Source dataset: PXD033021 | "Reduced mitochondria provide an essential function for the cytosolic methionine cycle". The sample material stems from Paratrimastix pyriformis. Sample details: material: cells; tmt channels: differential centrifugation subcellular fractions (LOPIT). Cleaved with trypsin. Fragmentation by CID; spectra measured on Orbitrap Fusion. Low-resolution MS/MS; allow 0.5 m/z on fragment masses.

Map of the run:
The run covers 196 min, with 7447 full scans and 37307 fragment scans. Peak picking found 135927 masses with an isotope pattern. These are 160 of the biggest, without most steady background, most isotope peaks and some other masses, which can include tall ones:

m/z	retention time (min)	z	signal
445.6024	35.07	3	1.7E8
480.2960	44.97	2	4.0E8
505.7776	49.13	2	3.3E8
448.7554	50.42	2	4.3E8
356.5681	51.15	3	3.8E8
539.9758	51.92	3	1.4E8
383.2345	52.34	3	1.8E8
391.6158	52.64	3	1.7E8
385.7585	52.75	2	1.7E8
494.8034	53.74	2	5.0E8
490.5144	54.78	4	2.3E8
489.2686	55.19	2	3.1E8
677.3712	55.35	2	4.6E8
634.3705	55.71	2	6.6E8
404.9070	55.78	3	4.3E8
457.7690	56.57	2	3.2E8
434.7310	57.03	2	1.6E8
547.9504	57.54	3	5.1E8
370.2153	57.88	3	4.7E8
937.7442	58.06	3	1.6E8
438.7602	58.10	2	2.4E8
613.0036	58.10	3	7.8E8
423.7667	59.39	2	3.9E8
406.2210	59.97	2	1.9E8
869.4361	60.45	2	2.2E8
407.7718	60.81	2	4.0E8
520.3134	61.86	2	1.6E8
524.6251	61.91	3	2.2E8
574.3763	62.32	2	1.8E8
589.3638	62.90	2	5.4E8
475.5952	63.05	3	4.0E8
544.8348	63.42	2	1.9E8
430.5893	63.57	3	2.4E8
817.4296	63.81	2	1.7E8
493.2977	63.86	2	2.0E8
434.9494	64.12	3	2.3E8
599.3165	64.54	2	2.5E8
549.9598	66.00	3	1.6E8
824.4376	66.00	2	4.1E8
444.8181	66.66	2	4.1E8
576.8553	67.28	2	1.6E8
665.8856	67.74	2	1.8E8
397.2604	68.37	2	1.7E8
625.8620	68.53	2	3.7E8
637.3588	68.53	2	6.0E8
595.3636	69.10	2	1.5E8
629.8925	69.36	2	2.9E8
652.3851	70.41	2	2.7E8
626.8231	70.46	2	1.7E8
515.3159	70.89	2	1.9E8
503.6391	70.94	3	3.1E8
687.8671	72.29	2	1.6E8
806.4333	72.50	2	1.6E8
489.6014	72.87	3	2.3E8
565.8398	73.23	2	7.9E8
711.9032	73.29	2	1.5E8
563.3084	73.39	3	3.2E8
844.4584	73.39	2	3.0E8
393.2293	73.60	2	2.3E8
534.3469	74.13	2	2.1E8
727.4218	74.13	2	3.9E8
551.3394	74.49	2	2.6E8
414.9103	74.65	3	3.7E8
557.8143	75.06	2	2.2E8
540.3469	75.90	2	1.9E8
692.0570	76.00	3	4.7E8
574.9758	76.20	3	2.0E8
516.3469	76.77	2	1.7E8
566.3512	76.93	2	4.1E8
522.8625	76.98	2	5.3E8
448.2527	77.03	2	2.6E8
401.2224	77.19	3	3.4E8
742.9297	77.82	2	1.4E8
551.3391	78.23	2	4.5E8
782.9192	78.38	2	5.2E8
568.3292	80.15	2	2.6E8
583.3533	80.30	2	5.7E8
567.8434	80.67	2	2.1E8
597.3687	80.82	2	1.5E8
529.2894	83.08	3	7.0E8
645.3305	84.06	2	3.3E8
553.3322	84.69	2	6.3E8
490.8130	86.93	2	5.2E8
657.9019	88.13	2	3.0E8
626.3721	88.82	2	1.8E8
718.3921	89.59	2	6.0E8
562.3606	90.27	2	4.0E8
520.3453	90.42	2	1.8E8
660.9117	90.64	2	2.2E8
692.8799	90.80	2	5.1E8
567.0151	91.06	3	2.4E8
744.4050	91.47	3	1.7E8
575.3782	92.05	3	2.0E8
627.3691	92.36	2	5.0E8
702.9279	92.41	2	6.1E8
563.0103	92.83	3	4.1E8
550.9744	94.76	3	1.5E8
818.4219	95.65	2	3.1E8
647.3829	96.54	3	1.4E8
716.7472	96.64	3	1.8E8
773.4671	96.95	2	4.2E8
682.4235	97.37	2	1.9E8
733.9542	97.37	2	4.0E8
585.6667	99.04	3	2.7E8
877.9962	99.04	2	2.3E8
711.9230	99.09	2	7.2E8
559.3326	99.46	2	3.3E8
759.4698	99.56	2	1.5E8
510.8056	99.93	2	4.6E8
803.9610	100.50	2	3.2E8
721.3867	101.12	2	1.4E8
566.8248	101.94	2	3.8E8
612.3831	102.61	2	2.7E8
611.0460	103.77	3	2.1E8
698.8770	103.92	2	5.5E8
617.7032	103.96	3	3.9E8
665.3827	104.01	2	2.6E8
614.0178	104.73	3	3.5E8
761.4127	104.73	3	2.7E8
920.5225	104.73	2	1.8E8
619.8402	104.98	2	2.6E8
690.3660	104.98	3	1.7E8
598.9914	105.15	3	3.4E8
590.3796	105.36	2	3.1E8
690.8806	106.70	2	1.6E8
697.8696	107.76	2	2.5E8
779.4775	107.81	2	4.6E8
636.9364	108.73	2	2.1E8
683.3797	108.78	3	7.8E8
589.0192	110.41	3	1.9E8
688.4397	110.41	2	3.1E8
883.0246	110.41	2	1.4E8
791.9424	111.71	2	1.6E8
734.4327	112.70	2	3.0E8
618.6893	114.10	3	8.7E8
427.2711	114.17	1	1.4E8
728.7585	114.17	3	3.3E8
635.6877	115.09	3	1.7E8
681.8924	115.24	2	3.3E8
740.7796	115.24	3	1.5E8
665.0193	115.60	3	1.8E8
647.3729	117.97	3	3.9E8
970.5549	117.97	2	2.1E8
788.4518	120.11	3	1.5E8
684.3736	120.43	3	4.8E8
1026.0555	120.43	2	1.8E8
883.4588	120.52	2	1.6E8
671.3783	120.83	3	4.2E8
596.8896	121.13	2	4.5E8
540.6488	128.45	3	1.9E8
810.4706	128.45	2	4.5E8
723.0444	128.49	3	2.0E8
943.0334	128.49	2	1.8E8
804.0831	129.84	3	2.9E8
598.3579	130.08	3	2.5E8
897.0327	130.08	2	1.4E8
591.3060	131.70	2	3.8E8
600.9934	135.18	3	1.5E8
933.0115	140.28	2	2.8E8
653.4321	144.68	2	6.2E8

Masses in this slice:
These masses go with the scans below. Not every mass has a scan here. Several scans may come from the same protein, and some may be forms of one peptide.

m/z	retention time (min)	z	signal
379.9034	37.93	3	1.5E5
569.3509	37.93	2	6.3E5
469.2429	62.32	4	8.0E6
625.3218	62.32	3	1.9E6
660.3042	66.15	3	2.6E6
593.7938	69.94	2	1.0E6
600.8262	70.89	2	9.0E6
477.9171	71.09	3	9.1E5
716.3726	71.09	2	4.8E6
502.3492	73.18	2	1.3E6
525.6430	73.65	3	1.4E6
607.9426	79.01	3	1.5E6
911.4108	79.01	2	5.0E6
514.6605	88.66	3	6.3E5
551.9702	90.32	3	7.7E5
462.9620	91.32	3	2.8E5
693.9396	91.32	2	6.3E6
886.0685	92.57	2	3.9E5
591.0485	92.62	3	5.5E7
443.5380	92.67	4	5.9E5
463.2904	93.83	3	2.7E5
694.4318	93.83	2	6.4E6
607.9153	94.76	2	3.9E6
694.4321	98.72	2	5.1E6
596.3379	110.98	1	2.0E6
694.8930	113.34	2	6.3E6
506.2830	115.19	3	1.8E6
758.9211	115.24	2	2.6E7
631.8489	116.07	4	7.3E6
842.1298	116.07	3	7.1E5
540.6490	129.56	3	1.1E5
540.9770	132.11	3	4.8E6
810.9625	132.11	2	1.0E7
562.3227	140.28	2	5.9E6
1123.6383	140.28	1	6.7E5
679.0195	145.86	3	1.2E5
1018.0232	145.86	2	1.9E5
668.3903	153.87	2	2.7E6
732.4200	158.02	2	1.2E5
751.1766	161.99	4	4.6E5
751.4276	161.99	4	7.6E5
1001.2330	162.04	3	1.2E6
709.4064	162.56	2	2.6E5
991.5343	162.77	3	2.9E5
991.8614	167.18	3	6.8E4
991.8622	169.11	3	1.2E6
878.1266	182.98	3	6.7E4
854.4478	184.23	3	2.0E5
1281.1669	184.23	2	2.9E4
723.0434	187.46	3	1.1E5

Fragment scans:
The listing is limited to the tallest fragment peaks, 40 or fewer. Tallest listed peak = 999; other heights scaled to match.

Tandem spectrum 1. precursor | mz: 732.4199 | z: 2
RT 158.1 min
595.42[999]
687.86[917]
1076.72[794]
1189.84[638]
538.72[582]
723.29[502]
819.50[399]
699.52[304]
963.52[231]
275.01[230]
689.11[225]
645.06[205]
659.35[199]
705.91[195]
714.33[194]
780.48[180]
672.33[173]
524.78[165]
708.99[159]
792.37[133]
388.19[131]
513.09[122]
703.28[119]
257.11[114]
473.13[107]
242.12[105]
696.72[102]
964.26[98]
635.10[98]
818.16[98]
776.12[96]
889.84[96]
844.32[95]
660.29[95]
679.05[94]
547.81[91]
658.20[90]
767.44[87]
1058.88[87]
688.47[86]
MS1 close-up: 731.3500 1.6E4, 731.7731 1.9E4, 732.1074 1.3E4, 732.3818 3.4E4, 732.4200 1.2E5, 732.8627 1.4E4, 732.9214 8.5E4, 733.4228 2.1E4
First choice: (tmt)-TVELFSGIIQGA (strong, 90%)
Source protein: Phosphoglycerate kinase (PGK, A0SNX2)
Ion assignments:
- y3, 275.01
- y4, 388.19
- y8, 792.37
- b4, 672.33
- b5, 819.50
- b7, 963.52
- b8, 1076.72
- b9, 1189.84
- y3-H2O, 257.11
- p-H2O^2+, 723.29

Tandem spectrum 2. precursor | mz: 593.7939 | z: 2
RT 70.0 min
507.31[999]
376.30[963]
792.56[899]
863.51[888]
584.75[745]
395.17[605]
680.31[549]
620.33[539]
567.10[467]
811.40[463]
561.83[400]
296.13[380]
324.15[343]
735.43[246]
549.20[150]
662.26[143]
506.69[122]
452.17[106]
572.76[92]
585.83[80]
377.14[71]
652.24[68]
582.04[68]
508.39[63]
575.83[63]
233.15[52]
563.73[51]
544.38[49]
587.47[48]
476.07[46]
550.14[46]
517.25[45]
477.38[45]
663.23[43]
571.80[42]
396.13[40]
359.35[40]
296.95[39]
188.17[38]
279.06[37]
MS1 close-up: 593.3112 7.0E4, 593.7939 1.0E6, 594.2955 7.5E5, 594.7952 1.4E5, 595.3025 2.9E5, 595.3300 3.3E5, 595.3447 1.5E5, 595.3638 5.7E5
First choice: C(cam)YAGDLMK(tmt) (very strong, 99%)
Source protein: Phosphoglycerate kinase (PGK, A0SNX2)
Ion assignments:
- y1, 376.30
- y2, 507.31
- y3, 620.33
- y4, 735.43
- y5, 792.56
- y6, 863.51
- b2, 324.15
- b3, 395.17
- b4, 452.17
- b5, 567.10
- b6, 680.31
- b7, 811.40
- b5-H2O, 549.20
- b6-H2O, 662.26
- a2, 296.13
- a6, 652.24
- p-H2O^2+, 584.75
- b3 M+1, 396.13
- y2 M+1, 508.39
- b5-H2O M+1, 550.14
- b6-H2O M+1, 663.23

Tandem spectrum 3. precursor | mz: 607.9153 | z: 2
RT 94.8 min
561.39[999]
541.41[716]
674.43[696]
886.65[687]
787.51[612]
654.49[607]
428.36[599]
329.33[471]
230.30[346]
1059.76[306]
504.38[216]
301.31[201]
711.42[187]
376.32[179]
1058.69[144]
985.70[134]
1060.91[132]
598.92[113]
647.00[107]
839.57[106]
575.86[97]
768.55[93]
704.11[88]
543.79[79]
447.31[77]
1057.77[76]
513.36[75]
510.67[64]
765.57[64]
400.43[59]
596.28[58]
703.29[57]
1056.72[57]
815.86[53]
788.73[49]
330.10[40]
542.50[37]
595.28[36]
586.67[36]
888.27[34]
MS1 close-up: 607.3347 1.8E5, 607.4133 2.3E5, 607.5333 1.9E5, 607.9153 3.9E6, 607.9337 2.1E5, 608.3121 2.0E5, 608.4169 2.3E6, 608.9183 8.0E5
First choice: (tmt)-VVILGGAK(tmt) (very strong, 99%)
Source protein: Phosphoglycerate kinase (PGK, A0SNX2)
Ion assignments:
- y1, 376.32
- y2, 447.31
- y3, 504.38
- y4, 561.39
- y5, 674.43
- y6, 787.51
- y7, 886.65
- b1, 329.33
- b2, 428.36
- b3, 541.41
- b4, 654.49
- b5, 711.42
- b6, 768.55
- b7, 839.57
- a1, 301.31
- a2, 400.43
- a3, 513.36
- p-H2O^2+, 598.92
- b3 M+1, 542.50

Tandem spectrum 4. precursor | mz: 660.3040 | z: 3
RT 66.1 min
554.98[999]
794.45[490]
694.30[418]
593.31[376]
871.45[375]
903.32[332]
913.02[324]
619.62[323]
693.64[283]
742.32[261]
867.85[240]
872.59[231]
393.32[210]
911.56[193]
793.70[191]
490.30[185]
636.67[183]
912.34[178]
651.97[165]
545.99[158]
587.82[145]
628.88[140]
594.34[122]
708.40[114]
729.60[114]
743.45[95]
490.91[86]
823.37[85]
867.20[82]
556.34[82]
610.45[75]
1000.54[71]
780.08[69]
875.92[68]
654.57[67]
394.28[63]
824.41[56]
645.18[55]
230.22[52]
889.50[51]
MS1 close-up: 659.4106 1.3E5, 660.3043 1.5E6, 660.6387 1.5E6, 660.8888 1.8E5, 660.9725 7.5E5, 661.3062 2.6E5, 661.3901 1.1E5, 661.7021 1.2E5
First choice: (tmt)-YYGEEERN(deam)DAEFAR (very strong, 98%)
Source protein: Phosphoglycerate kinase (PGK, A0SNX2)
Ion assignments:
- y5, 593.31
- y6, 708.40
- y7, 823.37
- y8^2+, 490.30
- y9^2+, 554.98
- y10^2+, 619.62
- b2, 556.34
- b4, 742.32
- b5, 871.45
- b6, 1000.54
- b8^2+, 636.67
- b9^2+, 694.30
- b10^2+, 729.60
- b12^2+, 867.85
- b13^2+, 903.32
- y9-H2O^2+, 545.99
- y10-H2O^2+, 610.45
- y3 or b1, 393.32
- y13^2+ or b11^2+, 793.70
- p-H2O^3+, 654.57
- y5 M+1, 594.34
- b4 M+1, 743.45
- y7 M+1, 824.41
- b5 M+1, 872.59

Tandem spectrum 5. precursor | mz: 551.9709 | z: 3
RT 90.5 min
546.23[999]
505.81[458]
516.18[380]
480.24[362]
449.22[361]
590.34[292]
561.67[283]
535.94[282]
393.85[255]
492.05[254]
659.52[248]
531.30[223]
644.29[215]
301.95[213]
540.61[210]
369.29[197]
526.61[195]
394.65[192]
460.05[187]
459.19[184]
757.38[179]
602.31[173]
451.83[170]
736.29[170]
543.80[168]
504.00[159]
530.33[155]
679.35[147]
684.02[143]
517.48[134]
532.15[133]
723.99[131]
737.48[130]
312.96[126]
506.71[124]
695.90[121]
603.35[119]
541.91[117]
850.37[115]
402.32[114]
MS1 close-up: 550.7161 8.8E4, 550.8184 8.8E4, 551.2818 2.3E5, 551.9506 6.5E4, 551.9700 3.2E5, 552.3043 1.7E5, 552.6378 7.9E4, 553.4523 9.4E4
First choice: (tmt)-HAGEIC(cam)LLENLR (very strong, 99%)
Source protein: Phosphoglycerate kinase (PGK, A0SNX2)
Ion assignments:
- y3, 402.32
- y4, 531.30
- y6, 757.38
- y7^2+, 459.19
- y8^2+, 516.18
- b5^2+, 369.29
- b6^2+, 449.22
- b7^2+, 505.81
- b10^2+, 684.02
- y5 or y11^2+, 644.29
- p-H2O^3+, 546.23

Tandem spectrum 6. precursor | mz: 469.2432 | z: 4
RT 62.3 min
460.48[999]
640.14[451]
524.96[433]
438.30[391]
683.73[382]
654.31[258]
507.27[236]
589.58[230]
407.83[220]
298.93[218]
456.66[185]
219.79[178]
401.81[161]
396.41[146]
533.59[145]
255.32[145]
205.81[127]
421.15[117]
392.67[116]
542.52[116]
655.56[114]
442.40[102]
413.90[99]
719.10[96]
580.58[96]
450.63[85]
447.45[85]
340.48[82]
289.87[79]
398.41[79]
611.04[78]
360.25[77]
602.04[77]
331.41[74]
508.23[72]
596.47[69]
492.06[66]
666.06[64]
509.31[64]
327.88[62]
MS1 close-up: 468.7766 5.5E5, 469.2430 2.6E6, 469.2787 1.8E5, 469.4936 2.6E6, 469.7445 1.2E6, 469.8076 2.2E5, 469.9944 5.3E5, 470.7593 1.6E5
First choice: (tmt)-AHASTEGVTHFFQGR (very strong, 99%)
Source protein: Phosphoglycerate kinase (PGK, A0SNX2)
Ion assignments:
- y3, 360.25
- y4, 507.27
- y5, 654.31
- y5^2+, 327.88
- y6^2+, 396.41
- y8^3+, 331.41
- y9^2+, 524.96
- y10^2+, 589.58
- y11^2+, 640.14
- y12^2+, 683.73
- y13^2+, 719.10
- b2, 438.30
- b2^2+, 219.79
- b3^2+, 255.32
- b4, 596.47
- b4^2+, 298.93
- b6^2+, 413.90
- b7^2+, 442.40
- b8^2+, 492.06
- b9^2+, 542.52
- b10^2+, 611.04
- b10^3+, 407.83
- b10-H2O^2+, 602.04
- y4 M+1, 508.23

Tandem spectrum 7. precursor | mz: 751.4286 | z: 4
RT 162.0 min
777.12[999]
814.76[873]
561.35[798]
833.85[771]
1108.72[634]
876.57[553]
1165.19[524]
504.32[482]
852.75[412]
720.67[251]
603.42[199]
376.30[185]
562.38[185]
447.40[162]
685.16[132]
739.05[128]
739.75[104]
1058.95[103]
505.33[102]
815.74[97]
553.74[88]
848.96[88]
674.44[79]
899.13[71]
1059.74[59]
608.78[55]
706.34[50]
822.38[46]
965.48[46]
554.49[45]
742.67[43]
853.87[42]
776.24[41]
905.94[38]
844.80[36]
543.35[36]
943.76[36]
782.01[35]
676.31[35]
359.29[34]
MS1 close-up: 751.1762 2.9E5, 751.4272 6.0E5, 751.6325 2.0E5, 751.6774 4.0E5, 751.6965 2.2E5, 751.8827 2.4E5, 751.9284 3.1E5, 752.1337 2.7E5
First choice: (tmt)-ELDYLGDAVYAPVHPFVVILGGAK(tmt) at M+1 (strong, 90%)
Source protein: Phosphoglycerate kinase (PGK, A0SNX2)
Ion assignments:
- y1, 376.30
- y2, 447.40
- y3, 504.32
- y4, 561.35
- y5, 674.44
- y13^2+, 782.01
- y15^2+, 899.13
- b8^2+, 553.74
- b9^2+, 603.42
- b17^2+, 1058.95
- y4-H2O, 543.35
- y3 M+1, 505.33
- y4 M+1, 562.38

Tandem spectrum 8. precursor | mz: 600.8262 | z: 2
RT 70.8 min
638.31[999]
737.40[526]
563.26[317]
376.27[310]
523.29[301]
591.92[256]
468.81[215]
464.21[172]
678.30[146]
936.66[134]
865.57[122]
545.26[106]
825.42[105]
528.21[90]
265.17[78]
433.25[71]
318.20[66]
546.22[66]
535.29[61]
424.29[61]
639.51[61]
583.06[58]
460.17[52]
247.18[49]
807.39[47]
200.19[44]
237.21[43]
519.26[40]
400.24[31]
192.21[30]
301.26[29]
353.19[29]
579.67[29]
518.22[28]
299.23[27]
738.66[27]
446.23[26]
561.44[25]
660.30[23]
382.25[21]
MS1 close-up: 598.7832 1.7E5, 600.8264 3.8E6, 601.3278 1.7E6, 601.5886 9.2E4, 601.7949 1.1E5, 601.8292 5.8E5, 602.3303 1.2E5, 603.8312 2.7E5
First choice: YTAQVDFK(tmt) (very strong, 99%)
Source protein: Phosphoglycerate kinase (PGK, A0SNX2)
Ion assignments:
- y1, 376.27
- y2, 523.29
- y3, 638.31
- y4, 737.40
- y5, 865.57
- y5^2+, 433.25
- y6, 936.66
- y6^2+, 468.81
- y7^2+, 519.26
- b2, 265.17
- b4, 464.21
- b5, 563.26
- b6, 678.30
- b7, 825.42
- b2-H2O, 247.18
- b3-H2O, 318.20
- b4-H2O, 446.23
- b5-H2O, 545.26
- b6-H2O, 660.30
- b7-H2O, 807.39
- a2, 237.21
- a5, 535.29
- p-H2O^2+, 591.92
- y3 M+1, 639.51

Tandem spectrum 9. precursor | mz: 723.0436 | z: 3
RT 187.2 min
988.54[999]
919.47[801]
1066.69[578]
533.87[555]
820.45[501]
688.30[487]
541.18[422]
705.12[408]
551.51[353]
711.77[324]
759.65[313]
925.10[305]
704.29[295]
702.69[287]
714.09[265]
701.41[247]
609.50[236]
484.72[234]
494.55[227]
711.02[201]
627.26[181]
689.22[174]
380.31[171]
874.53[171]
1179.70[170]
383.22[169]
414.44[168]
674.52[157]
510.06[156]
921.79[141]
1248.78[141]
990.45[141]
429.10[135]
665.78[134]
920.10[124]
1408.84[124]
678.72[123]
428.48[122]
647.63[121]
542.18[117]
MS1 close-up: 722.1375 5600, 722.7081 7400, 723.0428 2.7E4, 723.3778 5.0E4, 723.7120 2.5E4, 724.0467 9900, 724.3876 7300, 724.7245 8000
First choice: (tmt)-LAAYGDVFINDAFGTAHR (very strong, 99%)
Source protein: Phosphoglycerate kinase (PGK, A0SNX2)
Ion assignments:
- y3, 383.22
- y5, 541.18
- y6, 688.30
- y7, 759.65
- y7^2+, 380.31
- y8, 874.53
- y9, 988.54
- y10^2+, 551.51
- y11, 1248.78
- y12^2+, 674.52
- b2, 414.44
- b6, 820.45
- b7, 919.47
- b8, 1066.69
- b8^2+, 533.87
- b9, 1179.70
- b10^2+, 647.63
- b11, 1408.84
- b11^2+, 705.12
- y5 M+1, 542.18
- y6 M+1, 689.22

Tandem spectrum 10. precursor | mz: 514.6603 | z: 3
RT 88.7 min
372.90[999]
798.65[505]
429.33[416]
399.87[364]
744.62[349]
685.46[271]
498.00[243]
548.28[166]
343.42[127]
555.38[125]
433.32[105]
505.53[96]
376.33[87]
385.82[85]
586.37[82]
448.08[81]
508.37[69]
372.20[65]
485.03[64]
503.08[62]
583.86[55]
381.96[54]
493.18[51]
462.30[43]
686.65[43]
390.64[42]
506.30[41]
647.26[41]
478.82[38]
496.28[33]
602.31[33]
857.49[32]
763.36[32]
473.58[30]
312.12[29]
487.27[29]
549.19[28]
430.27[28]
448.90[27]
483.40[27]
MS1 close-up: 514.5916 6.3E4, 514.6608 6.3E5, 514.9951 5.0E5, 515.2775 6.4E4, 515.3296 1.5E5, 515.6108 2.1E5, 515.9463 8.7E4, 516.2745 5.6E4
First choice: DK(tmt)IVLPVDGK(tmt) (very strong, 98%)
Source protein: Phosphoglycerate kinase (PGK, A0SNX2)
Ion assignments:
- y1, 376.33
- y2, 433.32
- y3, 548.28
- y5, 744.62
- y5^2+, 372.90
- y6, 857.49
- y6^2+, 429.33
- y7^2+, 478.82
- b3, 586.37
- b4, 685.46
- b4^2+, 343.42
- b5, 798.65
- b5^2+, 399.87
- b6^2+, 448.08
- b7^2+, 498.00
- b8^2+, 555.38
- b9^2+, 583.86
- y3 M+1, 549.19
- b4 M+1, 686.65

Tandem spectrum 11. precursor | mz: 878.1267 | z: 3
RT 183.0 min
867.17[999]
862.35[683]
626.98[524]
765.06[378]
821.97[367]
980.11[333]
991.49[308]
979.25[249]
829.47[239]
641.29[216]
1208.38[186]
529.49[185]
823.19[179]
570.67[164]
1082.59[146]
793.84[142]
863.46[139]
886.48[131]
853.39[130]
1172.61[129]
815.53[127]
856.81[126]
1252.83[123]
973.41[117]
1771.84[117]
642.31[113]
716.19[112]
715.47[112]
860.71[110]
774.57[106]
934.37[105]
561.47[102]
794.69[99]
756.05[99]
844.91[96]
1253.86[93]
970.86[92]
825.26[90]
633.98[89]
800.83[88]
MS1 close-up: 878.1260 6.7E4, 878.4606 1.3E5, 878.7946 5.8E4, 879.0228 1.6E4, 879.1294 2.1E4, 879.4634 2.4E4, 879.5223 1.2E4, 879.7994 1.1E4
First choice: (tmt)-TVVWNGPVGIFEIEPFNQGTQA (strong, 90%)
Source protein: Phosphoglycerate kinase (PGK, A0SNX2)
Ion assignments:
- y8, 862.35
- y9, 991.49
- b3, 529.49
- b4, 715.47
- b5, 829.47
- b6, 886.48
- b8, 1082.59
- b10, 1252.83
- b10^2+, 626.98
- b12^2+, 765.06
- b15^2+, 934.37
- b20^2+, 1208.38
- y9-H2O, 973.41
- b12-H2O^2+, 756.05
- y8 M+1, 863.46
- b10 M+1, 1253.86

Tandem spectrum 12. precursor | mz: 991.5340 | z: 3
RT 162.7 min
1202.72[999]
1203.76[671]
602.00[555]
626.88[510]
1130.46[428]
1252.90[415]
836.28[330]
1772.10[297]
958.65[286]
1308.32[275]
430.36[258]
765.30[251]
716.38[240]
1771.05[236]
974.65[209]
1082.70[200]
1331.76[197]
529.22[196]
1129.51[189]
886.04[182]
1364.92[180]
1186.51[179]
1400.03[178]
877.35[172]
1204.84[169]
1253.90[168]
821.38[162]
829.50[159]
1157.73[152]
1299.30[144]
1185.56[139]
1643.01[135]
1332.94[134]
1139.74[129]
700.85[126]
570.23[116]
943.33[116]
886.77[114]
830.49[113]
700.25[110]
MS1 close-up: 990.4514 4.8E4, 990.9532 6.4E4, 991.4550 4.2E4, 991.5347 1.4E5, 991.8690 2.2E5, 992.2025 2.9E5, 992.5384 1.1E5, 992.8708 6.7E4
Relative to scan 11, this peptide measures about 340.22 Da heavier. The peaks in common include that scan's b5, b8, b10, b10^2+ and b12^2+. Shifted by that mass: scan 11's y8 to 1202.72 (y11 here), y9 to 1331.76 (y12 here).
First choice: (tmt)-TVVWNGPVGIFEIEPFNQGTQAIAR (very strong, 99%)
Source protein: Phosphoglycerate kinase (PGK, A0SNX2)
Ion assignments:
- y7, 716.38
- y9, 958.65
- y11, 1202.72
- y11^2+, 602.00
- y12, 1331.76
- b5, 829.50
- b8, 1082.70
- b9, 1139.74
- b10, 1252.90
- b10^2+, 626.88
- b12^2+, 765.30
- b13^2+, 821.38
- b14, 1771.05
- b14^2+, 886.04
- b19^2+, 1157.73
- b24^2+, 1400.03
- b14-H2O^2+, 877.35
- y4 or b2, 430.36
- b18^2+ or y21^2+, 1129.51
- y11 M+1, 1203.76
- b10 M+1, 1253.90
- y12 M+1, 1332.94
- b14 M+1, 1772.10

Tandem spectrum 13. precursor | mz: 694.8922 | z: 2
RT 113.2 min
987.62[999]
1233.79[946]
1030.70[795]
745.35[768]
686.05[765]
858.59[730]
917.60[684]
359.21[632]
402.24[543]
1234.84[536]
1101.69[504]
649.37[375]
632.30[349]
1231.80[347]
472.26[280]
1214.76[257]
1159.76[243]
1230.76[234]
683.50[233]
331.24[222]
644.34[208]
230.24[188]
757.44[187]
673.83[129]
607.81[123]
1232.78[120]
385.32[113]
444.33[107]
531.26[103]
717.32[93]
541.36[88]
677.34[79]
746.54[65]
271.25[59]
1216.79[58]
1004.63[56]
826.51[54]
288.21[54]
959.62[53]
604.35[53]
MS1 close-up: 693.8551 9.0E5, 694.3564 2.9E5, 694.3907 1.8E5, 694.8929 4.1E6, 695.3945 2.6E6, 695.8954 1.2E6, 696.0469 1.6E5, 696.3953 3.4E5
Compared with scan 5, the neutral mass is about 265.12 Da lighter. Recurring here: scan 5's y3, y4 and y6.
First choice: (tmt)-EIC(cam)LLENLR (very strong, 99%)
Source protein: Phosphoglycerate kinase (PGK, A0SNX2)
Ion assignments:
- y2, 288.21
- y3, 402.24
- y4, 531.26
- y5, 644.34
- y6, 757.44
- y7, 917.60
- y8, 1030.70
- b1, 359.21
- b2, 472.26
- b3, 632.30
- b4, 745.35
- b5, 858.59
- b6, 987.62
- b7, 1101.69
- b8, 1214.76
- y2-NH3, 271.25
- y3-NH3, 385.32
- a1, 331.24
- a2, 444.33
- a3, 604.35
- a4, 717.32
- a6, 959.62
- p-H2O^2+, 686.05
- b4 M+1, 746.54

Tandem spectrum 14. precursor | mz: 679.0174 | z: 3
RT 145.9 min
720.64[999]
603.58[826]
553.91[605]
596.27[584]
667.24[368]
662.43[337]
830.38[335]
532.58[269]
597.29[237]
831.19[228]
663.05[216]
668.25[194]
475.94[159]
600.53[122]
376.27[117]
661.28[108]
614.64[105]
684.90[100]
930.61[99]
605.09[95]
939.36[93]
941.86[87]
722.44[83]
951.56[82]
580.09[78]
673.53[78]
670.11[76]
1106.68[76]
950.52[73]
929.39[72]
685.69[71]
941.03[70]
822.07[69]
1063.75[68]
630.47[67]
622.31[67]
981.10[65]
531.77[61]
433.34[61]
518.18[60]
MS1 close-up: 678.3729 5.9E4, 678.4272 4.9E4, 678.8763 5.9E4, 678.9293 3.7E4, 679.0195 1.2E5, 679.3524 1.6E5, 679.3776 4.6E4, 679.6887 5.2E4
First choice: (tmt)-ELDYLGDAVYAPVHPF (strong, 90%)
Source protein: Phosphoglycerate kinase (PGK, A0SNX2)
Ion assignments:
- y5, 596.27
- y6, 667.24
- y7, 830.38
- y8, 929.39
- b8, 1106.68
- b8^2+, 553.91
- b9^2+, 603.58
- b10^2+, 684.90
- b11^2+, 720.64
- a4, 722.44
- y5 M+1, 597.29
- y6 M+1, 668.25
- y7 M+1, 831.19

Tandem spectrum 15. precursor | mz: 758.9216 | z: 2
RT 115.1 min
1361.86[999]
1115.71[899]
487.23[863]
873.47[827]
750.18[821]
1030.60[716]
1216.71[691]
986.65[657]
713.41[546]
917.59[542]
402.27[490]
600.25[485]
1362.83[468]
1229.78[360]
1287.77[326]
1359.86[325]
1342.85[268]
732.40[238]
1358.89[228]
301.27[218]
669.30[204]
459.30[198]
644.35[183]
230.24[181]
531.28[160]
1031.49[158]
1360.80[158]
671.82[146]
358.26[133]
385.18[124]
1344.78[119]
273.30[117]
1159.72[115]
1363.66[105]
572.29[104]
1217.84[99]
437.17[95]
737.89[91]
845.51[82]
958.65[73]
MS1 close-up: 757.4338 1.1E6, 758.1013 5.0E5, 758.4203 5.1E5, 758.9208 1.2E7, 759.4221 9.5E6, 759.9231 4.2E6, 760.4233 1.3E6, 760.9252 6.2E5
Relative to scan 13, this peptide measures about 128.06 Da heavier. Recurring here: that scan's y3, y4, y5, y7 and y8. Moved by the same mass: that scan's b1 to 487.23 (b3 here), b2 to 600.25 (b4 here), b4 to 873.47 (b6 here), b5 to 986.65 (b7 here), b6 to 1115.71 (b8 here).
First choice: (tmt)-AGEIC(cam)LLENLR (very strong, 99%)
Source protein: Phosphoglycerate kinase (PGK, A0SNX2)
Ion assignments:
- y3, 402.27
- y4, 531.28
- y5, 644.35
- y7, 917.59
- y8, 1030.60
- y9, 1159.72
- y10, 1216.71
- b1, 301.27
- b2, 358.26
- b3, 487.23
- b4, 600.25
- b6, 873.47
- b7, 986.65
- b8, 1115.71
- b9, 1229.78
- b10, 1342.85
- y3-NH3, 385.18
- a1, 273.30
- a4, 572.29
- a5, 732.40
- a6, 845.51
- a7, 958.65
- a3 or y7^2+, 459.30
- p-H2O^2+, 750.18
- y8 M+1, 1031.49
- y10 M+1, 1217.84

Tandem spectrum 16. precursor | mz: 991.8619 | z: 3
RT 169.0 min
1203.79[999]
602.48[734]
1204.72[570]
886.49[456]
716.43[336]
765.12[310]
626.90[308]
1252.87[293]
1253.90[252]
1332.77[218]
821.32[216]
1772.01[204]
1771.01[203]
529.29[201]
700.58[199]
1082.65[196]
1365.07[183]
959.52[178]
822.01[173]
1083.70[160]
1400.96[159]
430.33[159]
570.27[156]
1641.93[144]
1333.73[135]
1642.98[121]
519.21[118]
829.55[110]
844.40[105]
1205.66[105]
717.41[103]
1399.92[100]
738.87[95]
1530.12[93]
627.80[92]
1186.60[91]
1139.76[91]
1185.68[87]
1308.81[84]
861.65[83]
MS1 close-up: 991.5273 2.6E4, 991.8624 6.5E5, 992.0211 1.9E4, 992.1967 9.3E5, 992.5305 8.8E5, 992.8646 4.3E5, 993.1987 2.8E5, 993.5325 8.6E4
Against scan 12, this peptide measures about 0.98 Da heavier. Shared peaks include that scan's b9, b10, b10^2+, b12^2+, b13^2+, b14, y7 and y11^2+.
First choice: (tmt)-TVVWNGPVGIFEIEPFN(deam)QGTQAIAR (moderate, 70%); else (tmt)-TVVWNGPVGIFEIEPFNQGTQ(deam)AIAR (very weak, 15%); else (tmt)-TVVWNGPVGIFEIEPFNQ(deam)GTQAIAR (very weak, 10%)
Source protein: Phosphoglycerate kinase (PGK, A0SNX2)
Ion assignments (first sequence):
- y7, 716.43
- y8, 844.40
- y9, 959.52
- y11, 1203.79
- y11^2+, 602.48
- y12, 1332.77
- y15^2+, 861.65
- b3, 529.29
- b5, 829.55
- b6, 886.49
- b8, 1082.65
- b9, 1139.76
- b10, 1252.87
- b10^2+, 626.90
- b11, 1399.92
- b11^2+, 700.58
- b12^2+, 765.12
- b13, 1641.93
- b13^2+, 821.32
- b14, 1771.01
- b23^2+, 1365.07
- y11-H2O, 1185.68
- y11-NH3, 1186.60
- y4 or b2, 430.33
- y7 M+1, 717.41
- b8 M+1, 1083.70
- y11 M+1, 1204.72
- b10 M+1, 1253.90
- y12 M+1, 1333.73
- b13 M+1, 1642.98
- b14 M+1, 1772.01

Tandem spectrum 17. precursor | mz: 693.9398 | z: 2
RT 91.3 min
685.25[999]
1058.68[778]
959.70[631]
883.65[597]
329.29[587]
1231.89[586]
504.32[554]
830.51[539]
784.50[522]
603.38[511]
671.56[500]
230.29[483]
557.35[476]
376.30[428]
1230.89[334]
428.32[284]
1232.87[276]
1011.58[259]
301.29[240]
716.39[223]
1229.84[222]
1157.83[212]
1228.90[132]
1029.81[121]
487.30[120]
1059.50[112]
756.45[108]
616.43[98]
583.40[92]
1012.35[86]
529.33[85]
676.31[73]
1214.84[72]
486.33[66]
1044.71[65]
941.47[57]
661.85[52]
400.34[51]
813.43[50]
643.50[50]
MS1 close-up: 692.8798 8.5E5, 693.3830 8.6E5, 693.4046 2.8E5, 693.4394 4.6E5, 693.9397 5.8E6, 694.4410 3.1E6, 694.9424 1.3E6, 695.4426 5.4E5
First choice: (tmt)-VVENLVQK(tmt) (very strong, 99%)
Source protein: Phosphoglycerate kinase (PGK, A0SNX2)
Ion assignments:
- y1, 376.30
- y2, 504.32
- y3, 603.38
- y4, 716.39
- y5, 830.51
- y6, 959.70
- y7, 1058.68
- b1, 329.29
- b2, 428.32
- b3, 557.35
- b5, 784.50
- b6, 883.65
- b7, 1011.58
- y2-H2O, 486.33
- y2-NH3, 487.30
- y5-NH3, 813.43
- y6-H2O, 941.47
- a1, 301.29
- a2, 400.34
- a3, 529.33
- a4, 643.50
- a5, 756.45
- p-H2O^2+, 685.25
- y7 M+1, 1059.50

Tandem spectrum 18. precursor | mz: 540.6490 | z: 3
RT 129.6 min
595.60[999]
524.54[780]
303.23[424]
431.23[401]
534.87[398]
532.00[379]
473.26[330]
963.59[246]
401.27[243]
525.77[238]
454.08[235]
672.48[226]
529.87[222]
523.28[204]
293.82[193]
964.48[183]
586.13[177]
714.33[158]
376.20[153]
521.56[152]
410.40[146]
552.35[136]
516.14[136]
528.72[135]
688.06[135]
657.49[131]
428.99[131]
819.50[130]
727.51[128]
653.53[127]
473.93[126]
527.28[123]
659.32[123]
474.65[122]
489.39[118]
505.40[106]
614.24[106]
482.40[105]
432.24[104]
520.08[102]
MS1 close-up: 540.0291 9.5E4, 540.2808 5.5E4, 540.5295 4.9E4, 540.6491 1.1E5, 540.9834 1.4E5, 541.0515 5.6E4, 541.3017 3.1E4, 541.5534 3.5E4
Relative to scan 1, the neutral mass is about 156.10 Da heavier. Shared peaks include scan 1's b4, b5 and b7. Moved by the same mass: scan 1's y3 to 431.23 (y4 here).
First choice: (tmt)-TVELFSGIIQGAR (very strong, 99%)
Source protein: Phosphoglycerate kinase (PGK, A0SNX2)
Ion assignments:
- y3, 303.23
- y4, 431.23
- y6, 657.49
- y8^2+, 401.27
- b4, 672.48
- b5, 819.50
- b6^2+, 454.08
- b7, 963.59
- b7^2+, 482.40
- b9^2+, 595.60
- b11^2+, 688.06
- b7-H2O^2+, 473.26
- b8-H2O^2+, 529.87
- y7 or b12-H2O^2+, 714.33
- p-H2O^3+, 534.87
- y4 M+1, 432.24
- b7 M+1, 964.48

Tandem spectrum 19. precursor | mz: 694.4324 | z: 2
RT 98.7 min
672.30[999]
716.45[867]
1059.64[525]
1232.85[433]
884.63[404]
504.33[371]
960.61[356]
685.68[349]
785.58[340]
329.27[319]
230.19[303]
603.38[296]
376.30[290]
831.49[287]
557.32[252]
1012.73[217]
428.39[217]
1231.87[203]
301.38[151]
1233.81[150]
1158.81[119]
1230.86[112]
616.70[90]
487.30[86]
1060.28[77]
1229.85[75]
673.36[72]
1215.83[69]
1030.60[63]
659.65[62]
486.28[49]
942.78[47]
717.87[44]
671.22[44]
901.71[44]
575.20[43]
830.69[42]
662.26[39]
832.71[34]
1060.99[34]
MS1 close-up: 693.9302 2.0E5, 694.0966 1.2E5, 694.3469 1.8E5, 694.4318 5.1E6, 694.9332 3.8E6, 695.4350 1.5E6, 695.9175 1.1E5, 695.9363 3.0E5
Compared with scan 17, this peptide measures about 0.99 Da heavier. The peaks in common include scan 17's b1, b2, b3, y1, y2, y3 and y4.
First choice: (tmt)-VVEN(deam)LVQK(tmt) (very strong, 99%)
Source protein: Phosphoglycerate kinase (PGK, A0SNX2)
Ion assignments:
- y1, 376.30
- y2, 504.33
- y3, 603.38
- y4, 716.45
- y5, 831.49
- y6, 960.61
- y7, 1059.64
- b1, 329.27
- b2, 428.39
- b3, 557.32
- b4, 672.30
- b5, 785.58
- b6, 884.63
- b7, 1012.73
- y2-H2O, 486.28
- y2-NH3, 487.30
- a1, 301.38
- p-H2O^2+, 685.68
- b4 M+1, 673.36

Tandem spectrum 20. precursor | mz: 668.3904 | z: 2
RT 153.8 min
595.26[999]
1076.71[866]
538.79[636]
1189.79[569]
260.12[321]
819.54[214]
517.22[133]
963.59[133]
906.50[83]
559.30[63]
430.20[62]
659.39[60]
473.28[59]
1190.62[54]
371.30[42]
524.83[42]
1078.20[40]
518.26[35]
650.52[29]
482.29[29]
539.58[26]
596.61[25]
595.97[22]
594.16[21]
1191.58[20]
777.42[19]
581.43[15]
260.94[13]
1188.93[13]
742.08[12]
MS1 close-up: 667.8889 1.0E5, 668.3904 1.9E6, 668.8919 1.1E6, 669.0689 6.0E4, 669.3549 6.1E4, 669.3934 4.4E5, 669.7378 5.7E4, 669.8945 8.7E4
Relative to scan 1, the neutral mass is about 128.06 Da lighter. Shared peaks include that scan's b5, b7, b8 and b9. Moved by the same mass: that scan's y4 to 260.12 (y2 here).
First choice: (tmt)-TVELFSGIIQ (very strong, 99%)
Source protein: Phosphoglycerate kinase (PGK, A0SNX2)
Ion assignments:
- y2, 260.12
- y5, 517.22
- y7, 777.42
- b3, 559.30
- b5, 819.54
- b7, 963.59
- b8, 1076.71
- b9, 1189.79
- y8 or b6, 906.50
- p-H2O^2+, 659.39
- y5 M+1, 518.26
- b9 M+1, 1190.62

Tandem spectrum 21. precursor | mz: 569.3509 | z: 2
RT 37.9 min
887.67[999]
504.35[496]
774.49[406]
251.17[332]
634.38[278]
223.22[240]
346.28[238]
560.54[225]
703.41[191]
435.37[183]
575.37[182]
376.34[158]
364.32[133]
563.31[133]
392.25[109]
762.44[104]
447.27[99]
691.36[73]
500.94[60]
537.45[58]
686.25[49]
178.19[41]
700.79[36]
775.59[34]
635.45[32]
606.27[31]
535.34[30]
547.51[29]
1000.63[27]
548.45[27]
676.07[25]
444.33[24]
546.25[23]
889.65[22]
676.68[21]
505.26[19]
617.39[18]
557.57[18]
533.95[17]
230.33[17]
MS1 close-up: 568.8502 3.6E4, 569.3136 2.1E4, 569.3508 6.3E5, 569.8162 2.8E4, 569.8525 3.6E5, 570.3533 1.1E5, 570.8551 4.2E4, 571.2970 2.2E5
First choice: HIIAQAGAK(tmt) (very strong, 99%)
Source protein: Phosphoglycerate kinase (PGK, A0SNX2)
Ion assignments:
- y1, 376.34
- y2, 447.27
- y3, 504.35
- y4, 575.37
- y5, 703.41
- y6, 774.49
- y7, 887.67
- y7^2+, 444.33
- y8, 1000.63
- y8^2+, 500.94
- b2, 251.17
- b3, 364.32
- b4, 435.37
- b5, 563.31
- b6, 634.38
- b7, 691.36
- b8, 762.44
- b3-H2O, 346.28
- b5-NH3, 546.25
- b6-NH3, 617.39
- a2, 223.22
- a5, 535.34
- p-H2O^2+, 560.54
- y3 M+1, 505.26
- b6 M+1, 635.45
- y6 M+1, 775.59

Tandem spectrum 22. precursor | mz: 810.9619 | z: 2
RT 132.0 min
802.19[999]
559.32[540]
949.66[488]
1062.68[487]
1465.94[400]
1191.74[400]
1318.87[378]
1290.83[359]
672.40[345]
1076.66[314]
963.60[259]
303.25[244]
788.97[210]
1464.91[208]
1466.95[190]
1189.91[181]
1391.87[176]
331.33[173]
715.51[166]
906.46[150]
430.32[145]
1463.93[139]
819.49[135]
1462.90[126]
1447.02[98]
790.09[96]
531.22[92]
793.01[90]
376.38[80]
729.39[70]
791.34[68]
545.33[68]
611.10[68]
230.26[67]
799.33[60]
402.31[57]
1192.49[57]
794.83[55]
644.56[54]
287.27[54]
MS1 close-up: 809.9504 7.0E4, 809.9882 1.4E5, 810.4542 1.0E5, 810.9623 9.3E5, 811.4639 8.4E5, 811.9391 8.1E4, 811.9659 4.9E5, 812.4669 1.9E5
Relative to scan 18, this peptide measures about 0.98 Da heavier. Recurring here: scan 18's b4, b5 and b7.
First choice: (tmt)-TVELFSGIIQ(deam)GAR (very strong, 99%)
Source protein: Phosphoglycerate kinase (PGK, A0SNX2)
Ion assignments:
- y5, 545.33
- y7, 715.51
- y9, 949.66
- y10, 1062.68
- y11, 1191.74
- y12, 1290.83
- b1, 331.33
- b2, 430.32
- b3, 559.32
- b4, 672.40
- b5, 819.49
- b6, 906.46
- b7, 963.60
- b8, 1076.66
- b9, 1189.91
- b10, 1318.87
- b12, 1447.02
- a4, 644.56
- y3 or a1, 303.25
- p-H2O^2+, 802.19

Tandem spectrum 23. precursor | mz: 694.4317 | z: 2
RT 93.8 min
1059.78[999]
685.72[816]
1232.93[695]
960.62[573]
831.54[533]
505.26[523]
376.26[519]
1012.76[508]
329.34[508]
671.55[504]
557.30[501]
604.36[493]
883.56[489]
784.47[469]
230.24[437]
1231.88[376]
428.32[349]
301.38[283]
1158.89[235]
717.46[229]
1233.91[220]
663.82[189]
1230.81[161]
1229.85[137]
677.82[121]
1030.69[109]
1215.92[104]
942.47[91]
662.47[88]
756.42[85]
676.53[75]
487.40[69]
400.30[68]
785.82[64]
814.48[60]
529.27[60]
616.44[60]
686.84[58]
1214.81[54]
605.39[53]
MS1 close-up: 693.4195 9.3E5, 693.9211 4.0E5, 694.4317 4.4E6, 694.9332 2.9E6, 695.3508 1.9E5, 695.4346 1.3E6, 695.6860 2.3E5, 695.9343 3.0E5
Same precursor as scan 19, but 5 min earlier. A modification may sit on another residue here, which would move the fragments between the two sites. Recurring here: scan 19's b1, b2, b3, y1, y5, y6 and y7.
First choice: (tmt)-VVENLVQ(deam)K(tmt) (very strong, 99%)
Source protein: Phosphoglycerate kinase (PGK, A0SNX2)
Ion assignments:
- y1, 376.26
- y2, 505.26
- y3, 604.36
- y4, 717.46
- y5, 831.54
- y6, 960.62
- y7, 1059.78
- b1, 329.34
- b2, 428.32
- b3, 557.30
- b4, 671.55
- b5, 784.47
- b6, 883.56
- y2-H2O, 487.40
- y5-NH3, 814.48
- y6-H2O, 942.47
- a1, 301.38
- a2, 400.30
- a3, 529.27
- a5, 756.42
- p-H2O^2+, 685.72
- y3 M+1, 605.39

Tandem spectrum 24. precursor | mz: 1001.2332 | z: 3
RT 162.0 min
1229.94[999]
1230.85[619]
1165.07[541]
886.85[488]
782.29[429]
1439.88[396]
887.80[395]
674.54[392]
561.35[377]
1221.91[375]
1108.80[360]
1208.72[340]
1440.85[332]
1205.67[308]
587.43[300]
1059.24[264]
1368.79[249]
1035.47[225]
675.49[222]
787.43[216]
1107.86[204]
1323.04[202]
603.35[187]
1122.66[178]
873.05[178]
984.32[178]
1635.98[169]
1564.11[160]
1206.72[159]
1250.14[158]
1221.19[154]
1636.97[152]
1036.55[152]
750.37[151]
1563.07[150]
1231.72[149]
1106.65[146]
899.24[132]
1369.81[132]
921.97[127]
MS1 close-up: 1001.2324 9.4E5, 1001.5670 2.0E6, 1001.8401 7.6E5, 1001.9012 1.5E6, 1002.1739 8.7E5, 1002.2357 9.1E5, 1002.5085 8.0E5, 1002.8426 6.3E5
Relative to scan 3, this peptide measures about 1786.86 Da heavier. The peaks in common include that scan's y4, y5, y6 and y7.
First choice: (tmt)-ELDYLGDAVYAPVHPFVVILGGAK(tmt) (very strong, 99%)
Source protein: Phosphoglycerate kinase (PGK, A0SNX2)
Ion assignments:
- y4, 561.35
- y5, 674.54
- y6, 787.43
- y7, 886.85
- y10, 1229.94
- y13, 1563.07
- y13^2+, 782.29
- y15^2+, 899.24
- y17^2+, 984.32
- b3, 587.43
- b4, 750.37
- b7, 1035.47
- b8, 1106.65
- b9, 1205.67
- b10, 1368.79
- b11, 1439.88
- b13, 1635.98
- b19^2+, 1165.07
- b20^2+, 1221.19
- b21^2+, 1250.14
- y5 M+1, 675.49
- b7 M+1, 1036.55
- b9 M+1, 1206.72
- y10 M+1, 1230.85
- b10 M+1, 1369.81
- b11 M+1, 1440.85
- y13 M+1, 1564.11
- b13 M+1, 1636.97

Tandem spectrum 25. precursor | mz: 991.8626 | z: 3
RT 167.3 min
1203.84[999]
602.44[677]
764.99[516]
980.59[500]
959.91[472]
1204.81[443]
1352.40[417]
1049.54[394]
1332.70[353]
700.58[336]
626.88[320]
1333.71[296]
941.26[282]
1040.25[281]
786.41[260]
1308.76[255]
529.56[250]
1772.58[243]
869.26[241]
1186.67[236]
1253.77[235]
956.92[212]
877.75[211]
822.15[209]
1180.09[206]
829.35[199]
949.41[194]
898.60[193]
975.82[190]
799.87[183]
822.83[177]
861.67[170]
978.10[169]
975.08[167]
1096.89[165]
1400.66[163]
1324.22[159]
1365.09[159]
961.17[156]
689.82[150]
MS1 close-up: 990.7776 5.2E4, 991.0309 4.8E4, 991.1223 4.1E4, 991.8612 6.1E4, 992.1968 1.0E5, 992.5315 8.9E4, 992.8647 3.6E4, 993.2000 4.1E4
First choice: (tmt)-TVVWNGPVGIFEIEPFNQGTQ(deam)AIAR (very weak, 30%); else (tmt)-TVVWNGPVGIFEIEPFN(deam)QGTQAIAR (very weak, 30%); else (tmt)-TVVWNGPVGIFEIEPFNQ(deam)GTQAIAR (very weak, 25%)
Source protein: Phosphoglycerate kinase (PGK, A0SNX2)
Ion assignments (first sequence):
- y9, 959.91
- y11, 1203.84
- y11^2+, 602.44
- y12, 1332.70
- y15^2+, 861.67
- b3, 529.56
- b12^2+, 764.99
- b23^2+, 1365.09
- b24^2+, 1400.66
- y11-NH3, 1186.67
- b11^2+ or y7-NH3, 700.58
- y11 M+1, 1204.81
- y12 M+1, 1333.71

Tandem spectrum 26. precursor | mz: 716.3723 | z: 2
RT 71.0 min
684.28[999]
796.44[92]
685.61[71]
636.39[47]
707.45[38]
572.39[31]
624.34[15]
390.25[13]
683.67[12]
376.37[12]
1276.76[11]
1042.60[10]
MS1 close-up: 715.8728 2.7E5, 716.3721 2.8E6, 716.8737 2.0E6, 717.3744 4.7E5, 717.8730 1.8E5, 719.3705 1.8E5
First choice: (tmt)-C(cam)YAGDLM(ox)K(tmt) (strong, 90%)
Source protein: Phosphoglycerate kinase (PGK, A0SNX2)
Ion assignments:
- y1, 376.37
- y3, 636.39
- y7, 1042.60
- b1, 390.25
- b3, 624.34
- b5, 796.44
- p-H2O^2+, 707.45

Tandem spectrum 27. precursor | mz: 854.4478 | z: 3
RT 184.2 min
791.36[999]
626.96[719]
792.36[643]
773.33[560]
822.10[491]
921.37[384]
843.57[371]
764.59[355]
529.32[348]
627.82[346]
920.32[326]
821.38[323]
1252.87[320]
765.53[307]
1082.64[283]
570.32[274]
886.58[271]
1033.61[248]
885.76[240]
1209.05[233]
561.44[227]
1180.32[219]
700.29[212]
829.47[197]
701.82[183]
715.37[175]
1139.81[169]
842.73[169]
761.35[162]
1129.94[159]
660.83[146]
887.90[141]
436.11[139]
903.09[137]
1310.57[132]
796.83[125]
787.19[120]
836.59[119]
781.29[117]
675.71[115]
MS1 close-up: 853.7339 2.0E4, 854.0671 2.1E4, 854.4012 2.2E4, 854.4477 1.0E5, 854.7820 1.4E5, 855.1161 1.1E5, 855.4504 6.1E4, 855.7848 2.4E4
Relative to scan 11, the neutral mass is about 71.04 Da lighter. Shared peaks include that scan's b3, b4, b5, b6, b8, b10 and b10^2+. Shifted by that mass: scan 11's y8 to 791.36 (y7 here), y9 to 920.32 (y8 here).
First choice: (tmt)-TVVWNGPVGIFEIEPFNQGTQ (very strong, 99%)
Source protein: Phosphoglycerate kinase (PGK, A0SNX2)
Ion assignments:
- y7, 791.36
- y8, 920.32
- y9, 1033.61
- b3, 529.32
- b4, 715.37
- b5, 829.47
- b6, 886.58
- b8, 1082.64
- b9, 1139.81
- b10, 1252.87
- b10^2+, 626.96
- b11^2+, 700.29
- b13^2+, 821.38
- y7 M+1, 792.36

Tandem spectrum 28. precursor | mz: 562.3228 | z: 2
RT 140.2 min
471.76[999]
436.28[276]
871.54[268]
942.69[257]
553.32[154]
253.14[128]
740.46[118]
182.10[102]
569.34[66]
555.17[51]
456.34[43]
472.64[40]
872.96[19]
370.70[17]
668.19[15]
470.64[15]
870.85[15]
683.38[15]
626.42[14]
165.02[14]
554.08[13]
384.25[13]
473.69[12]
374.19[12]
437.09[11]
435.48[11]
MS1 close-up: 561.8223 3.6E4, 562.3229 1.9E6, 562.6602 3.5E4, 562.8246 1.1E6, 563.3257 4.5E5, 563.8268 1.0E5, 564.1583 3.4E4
First choice: (tmt)-LLIGGGMAY (very strong, 99%)
Source protein: Phosphoglycerate kinase (PGK, A0SNX2)
Ion assignments:
- y1, 182.10
- y2, 253.14
- y6, 555.17
- b2, 456.34
- b3, 569.34
- b4, 626.42
- b6, 740.46
- b7, 871.54
- b8, 942.69
- p-H2O^2+, 553.32

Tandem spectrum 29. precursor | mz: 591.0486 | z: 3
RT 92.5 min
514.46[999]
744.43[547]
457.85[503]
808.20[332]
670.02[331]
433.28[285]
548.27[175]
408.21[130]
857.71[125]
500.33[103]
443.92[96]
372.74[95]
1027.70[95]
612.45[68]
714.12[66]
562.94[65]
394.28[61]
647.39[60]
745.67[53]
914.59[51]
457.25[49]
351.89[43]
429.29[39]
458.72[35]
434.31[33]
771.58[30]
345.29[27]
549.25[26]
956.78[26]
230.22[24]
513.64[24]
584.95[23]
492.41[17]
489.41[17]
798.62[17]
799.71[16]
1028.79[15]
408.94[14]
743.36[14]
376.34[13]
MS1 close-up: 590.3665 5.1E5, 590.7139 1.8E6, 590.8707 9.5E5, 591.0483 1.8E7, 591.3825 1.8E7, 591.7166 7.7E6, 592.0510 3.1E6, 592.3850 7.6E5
Against scan 10, the neutral mass is about 229.16 Da heavier. Shared peaks include that scan's y1, y2, y3, y5, y5^2+, y6 and y6^2+. Moved by the same mass, divided by the ion's charge: scan 10's b4 to 914.59, b4^2+ to 457.85, b5 to 1027.70, b5^2+ to 514.46, b6^2+ to 562.94.
First choice: (tmt)-DK(tmt)IVLPVDGK(tmt) (very strong, 99%)
Source protein: Phosphoglycerate kinase (PGK, A0SNX2)
Ion assignments:
- y1, 376.34
- y2, 433.28
- y3, 548.27
- y4, 647.39
- y5, 744.43
- y5^2+, 372.74
- y6, 857.71
- y6^2+, 429.29
- y9^2+, 714.12
- b1, 345.29
- b2^2+, 351.89
- b3^2+, 408.21
- b4, 914.59
- b4^2+, 457.85
- b5, 1027.70
- b5^2+, 514.46
- b6^2+, 562.94
- b7^2+, 612.45
- b8^2+, 670.02
- y2 M+1, 434.31
- y3 M+1, 549.25
- b5 M+1, 1028.79

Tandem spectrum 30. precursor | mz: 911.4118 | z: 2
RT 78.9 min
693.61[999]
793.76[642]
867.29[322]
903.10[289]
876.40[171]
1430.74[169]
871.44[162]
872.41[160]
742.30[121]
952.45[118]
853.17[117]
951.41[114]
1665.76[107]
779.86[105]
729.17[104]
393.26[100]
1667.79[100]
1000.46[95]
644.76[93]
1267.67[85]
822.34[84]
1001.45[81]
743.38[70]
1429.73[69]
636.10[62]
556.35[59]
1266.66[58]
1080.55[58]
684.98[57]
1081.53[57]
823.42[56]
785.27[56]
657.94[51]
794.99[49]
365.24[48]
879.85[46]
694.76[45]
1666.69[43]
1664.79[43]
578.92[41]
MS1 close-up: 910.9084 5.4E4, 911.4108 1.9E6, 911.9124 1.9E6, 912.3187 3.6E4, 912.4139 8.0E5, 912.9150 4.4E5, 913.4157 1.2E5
Against scan 4, the neutral mass is about 157.08 Da lighter. Shared peaks include that scan's b2, b4, b5, b6 and b10^2+.
First choice: (tmt)-YYGEEERNDAEFA (very strong, 99%)
Source protein: Phosphoglycerate kinase (PGK, A0SNX2)
Ion assignments:
- y7, 822.34
- y8, 951.41
- y9, 1080.55
- y11, 1266.66
- y12, 1429.73
- b1, 393.26
- b2, 556.35
- b4, 742.30
- b5, 871.44
- b6, 1000.46
- b7^2+, 578.92
- b9^2+, 693.61
- b10^2+, 729.17
- b11^2+, 793.76
- b12^2+, 867.29
- a1, 365.24
- b4 M+1, 743.38
- y7 M+1, 823.42

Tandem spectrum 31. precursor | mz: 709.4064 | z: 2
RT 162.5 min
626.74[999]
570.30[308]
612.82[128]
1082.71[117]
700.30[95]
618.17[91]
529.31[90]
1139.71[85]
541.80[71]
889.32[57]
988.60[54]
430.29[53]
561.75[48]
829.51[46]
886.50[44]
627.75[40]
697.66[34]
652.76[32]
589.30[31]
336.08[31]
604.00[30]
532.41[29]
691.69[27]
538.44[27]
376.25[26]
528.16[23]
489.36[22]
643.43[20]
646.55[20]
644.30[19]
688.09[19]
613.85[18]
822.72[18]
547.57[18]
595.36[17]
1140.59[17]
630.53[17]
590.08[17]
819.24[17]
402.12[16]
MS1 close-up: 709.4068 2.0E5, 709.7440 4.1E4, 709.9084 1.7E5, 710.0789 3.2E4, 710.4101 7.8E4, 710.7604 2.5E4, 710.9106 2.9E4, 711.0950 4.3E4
Compared with scan 27, this peptide measures about 1143.52 Da lighter. The peaks in common include scan 27's b3, b5, b6, b8 and b9.
First choice: (tmt)-TVVWNGPVGIF (very strong, 99%)
Source protein: Phosphoglycerate kinase (PGK, A0SNX2)
Ion assignments:
- y3, 336.08
- y5, 532.41
- y6, 589.30
- y8, 889.32
- y9, 988.60
- b2, 430.29
- b3, 529.31
- b5, 829.51
- b6, 886.50
- b8, 1082.71
- b9, 1139.71
- p-H2O^2+, 700.30
- b9 M+1, 1140.59

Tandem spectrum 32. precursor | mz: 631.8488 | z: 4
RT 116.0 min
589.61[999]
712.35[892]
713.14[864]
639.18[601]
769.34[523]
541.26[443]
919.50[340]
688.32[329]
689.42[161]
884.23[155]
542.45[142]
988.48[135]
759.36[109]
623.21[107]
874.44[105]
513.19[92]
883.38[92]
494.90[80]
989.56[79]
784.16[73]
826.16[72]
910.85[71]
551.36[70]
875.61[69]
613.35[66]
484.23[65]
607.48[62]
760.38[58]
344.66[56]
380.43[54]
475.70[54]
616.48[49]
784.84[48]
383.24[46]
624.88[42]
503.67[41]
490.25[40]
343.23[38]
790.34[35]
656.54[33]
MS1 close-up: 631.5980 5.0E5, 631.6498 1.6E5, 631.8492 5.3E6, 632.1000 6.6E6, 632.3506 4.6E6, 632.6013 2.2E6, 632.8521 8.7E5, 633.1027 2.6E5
Against scan 9, this peptide measures about 357.26 Da heavier. Recurring here: scan 9's y3, y5, y6, y7, y8, y9 and y10^2+. Shifted by that mass, divided by the ion's charge: scan 9's b8^2+ to 712.35 (b9^2+ here), b10^2+ to 826.16 (b11^2+ here), b11^2+ to 883.38 (b12^2+ here).
First choice: (tmt)-K(tmt)LAAYGDVFINDAFGTAHR (very strong, 99%)
Source protein: Phosphoglycerate kinase (PGK, A0SNX2)
Ion assignments:
- y3, 383.24
- y4, 484.23
- y5, 541.26
- y6, 688.32
- y6^2+, 344.66
- y7, 759.36
- y8, 874.44
- y9, 988.48
- y9^2+, 494.90
- y10^2+, 551.36
- y11^2+, 624.88
- b7^2+, 589.61
- b8^2+, 639.18
- b9^2+, 712.35
- b10^2+, 769.34
- b11^2+, 826.16
- b12^2+, 883.38
- b13^2+, 919.50
- y5 M+1, 542.45
- y6 M+1, 689.42
- y8 M+1, 875.61
- y9 M+1, 989.56

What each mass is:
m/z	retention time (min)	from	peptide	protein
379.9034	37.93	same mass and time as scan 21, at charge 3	HIIAQAGAK(tmt)	PGK
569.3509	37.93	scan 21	HIIAQAGAK(tmt)	PGK
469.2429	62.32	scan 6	(tmt)-AHASTEGVTHFFQGR	PGK
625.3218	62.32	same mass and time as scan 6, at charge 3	(tmt)-AHASTEGVTHFFQGR	PGK
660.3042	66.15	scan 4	(tmt)-YYGEEERN(deam)DAEFAR	PGK
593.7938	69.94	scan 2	C(cam)YAGDLMK(tmt)	PGK
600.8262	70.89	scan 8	YTAQVDFK(tmt)	PGK
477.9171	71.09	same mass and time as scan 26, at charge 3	(tmt)-C(cam)YAGDLM(ox)K(tmt)	PGK
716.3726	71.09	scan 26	(tmt)-C(cam)YAGDLM(ox)K(tmt)	PGK
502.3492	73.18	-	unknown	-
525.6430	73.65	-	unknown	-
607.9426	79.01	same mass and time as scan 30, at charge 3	(tmt)-YYGEEERNDAEFA	PGK
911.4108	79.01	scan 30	(tmt)-YYGEEERNDAEFA	PGK
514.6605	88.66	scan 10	DK(tmt)IVLPVDGK(tmt)	PGK
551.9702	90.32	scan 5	(tmt)-HAGEIC(cam)LLENLR	PGK
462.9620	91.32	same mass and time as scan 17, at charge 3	(tmt)-VVENLVQK(tmt)	PGK
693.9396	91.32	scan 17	(tmt)-VVENLVQK(tmt)	PGK
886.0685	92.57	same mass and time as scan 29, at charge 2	(tmt)-DK(tmt)IVLPVDGK(tmt)	PGK
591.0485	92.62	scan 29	(tmt)-DK(tmt)IVLPVDGK(tmt)	PGK
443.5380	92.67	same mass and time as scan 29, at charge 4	(tmt)-DK(tmt)IVLPVDGK(tmt)	PGK
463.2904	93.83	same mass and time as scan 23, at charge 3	(tmt)-VVENLVQ(deam)K(tmt)	PGK
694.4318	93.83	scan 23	(tmt)-VVENLVQ(deam)K(tmt)	PGK
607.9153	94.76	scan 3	(tmt)-VVILGGAK(tmt)	PGK
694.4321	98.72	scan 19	(tmt)-VVEN(deam)LVQK(tmt)	PGK
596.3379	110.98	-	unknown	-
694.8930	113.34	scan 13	(tmt)-EIC(cam)LLENLR	PGK
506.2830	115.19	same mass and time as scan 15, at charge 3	(tmt)-AGEIC(cam)LLENLR	PGK
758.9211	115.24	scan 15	(tmt)-AGEIC(cam)LLENLR	PGK
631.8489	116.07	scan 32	(tmt)-K(tmt)LAAYGDVFINDAFGTAHR	PGK
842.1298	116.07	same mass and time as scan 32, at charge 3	(tmt)-K(tmt)LAAYGDVFINDAFGTAHR	PGK
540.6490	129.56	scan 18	(tmt)-TVELFSGIIQGAR	PGK
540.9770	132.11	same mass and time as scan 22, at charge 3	(tmt)-TVELFSGIIQ(deam)GAR	PGK
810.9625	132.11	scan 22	(tmt)-TVELFSGIIQ(deam)GAR	PGK
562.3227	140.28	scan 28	(tmt)-LLIGGGMAY	PGK
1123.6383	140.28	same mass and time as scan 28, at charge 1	(tmt)-LLIGGGMAY	PGK
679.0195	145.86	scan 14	(tmt)-ELDYLGDAVYAPVHPF	PGK
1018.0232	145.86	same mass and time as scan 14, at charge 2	(tmt)-ELDYLGDAVYAPVHPF	PGK
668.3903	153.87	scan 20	(tmt)-TVELFSGIIQ	PGK
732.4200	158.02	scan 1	(tmt)-TVELFSGIIQGA	PGK
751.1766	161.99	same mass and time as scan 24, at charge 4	(tmt)-ELDYLGDAVYAPVHPFVVILGGAK(tmt)	PGK
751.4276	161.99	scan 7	(tmt)-ELDYLGDAVYAPVHPFVVILGGAK(tmt) at M+1	PGK
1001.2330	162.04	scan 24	(tmt)-ELDYLGDAVYAPVHPFVVILGGAK(tmt)	PGK
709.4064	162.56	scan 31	(tmt)-TVVWNGPVGIF	PGK
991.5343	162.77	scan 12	(tmt)-TVVWNGPVGIFEIEPFNQGTQAIAR	PGK
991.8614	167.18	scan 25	(tmt)-TVVWNGPVGIFEIEPFNQGTQ(deam)AIAR (site uncertain)	PGK
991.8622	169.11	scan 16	(tmt)-TVVWNGPVGIFEIEPFN(deam)QGTQAIAR (site uncertain)	PGK
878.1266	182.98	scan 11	(tmt)-TVVWNGPVGIFEIEPFNQGTQA	PGK
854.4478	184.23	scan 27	(tmt)-TVVWNGPVGIFEIEPFNQGTQ	PGK
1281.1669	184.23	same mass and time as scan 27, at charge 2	(tmt)-TVVWNGPVGIFEIEPFNQGTQ	PGK
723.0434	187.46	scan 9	(tmt)-LAAYGDVFINDAFGTAHR	PGK

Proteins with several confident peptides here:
- Scans 1, 2, 3, 4, 5, 6, 7, 8, 9, 10, 11, 12, 13, 14, 15, 16, 17, 18, 19, 20, 21, 22, 23, 24, 25, 26, 27, 28, 29, 30, 31 and 32: 24 peptides of Phosphoglycerate kinase (PGK, A0SNX2). These scans cover residues 46-54, 107-174, 176-199, 206-213, 217-225, 257-274 and 303-340 of its 401 residues.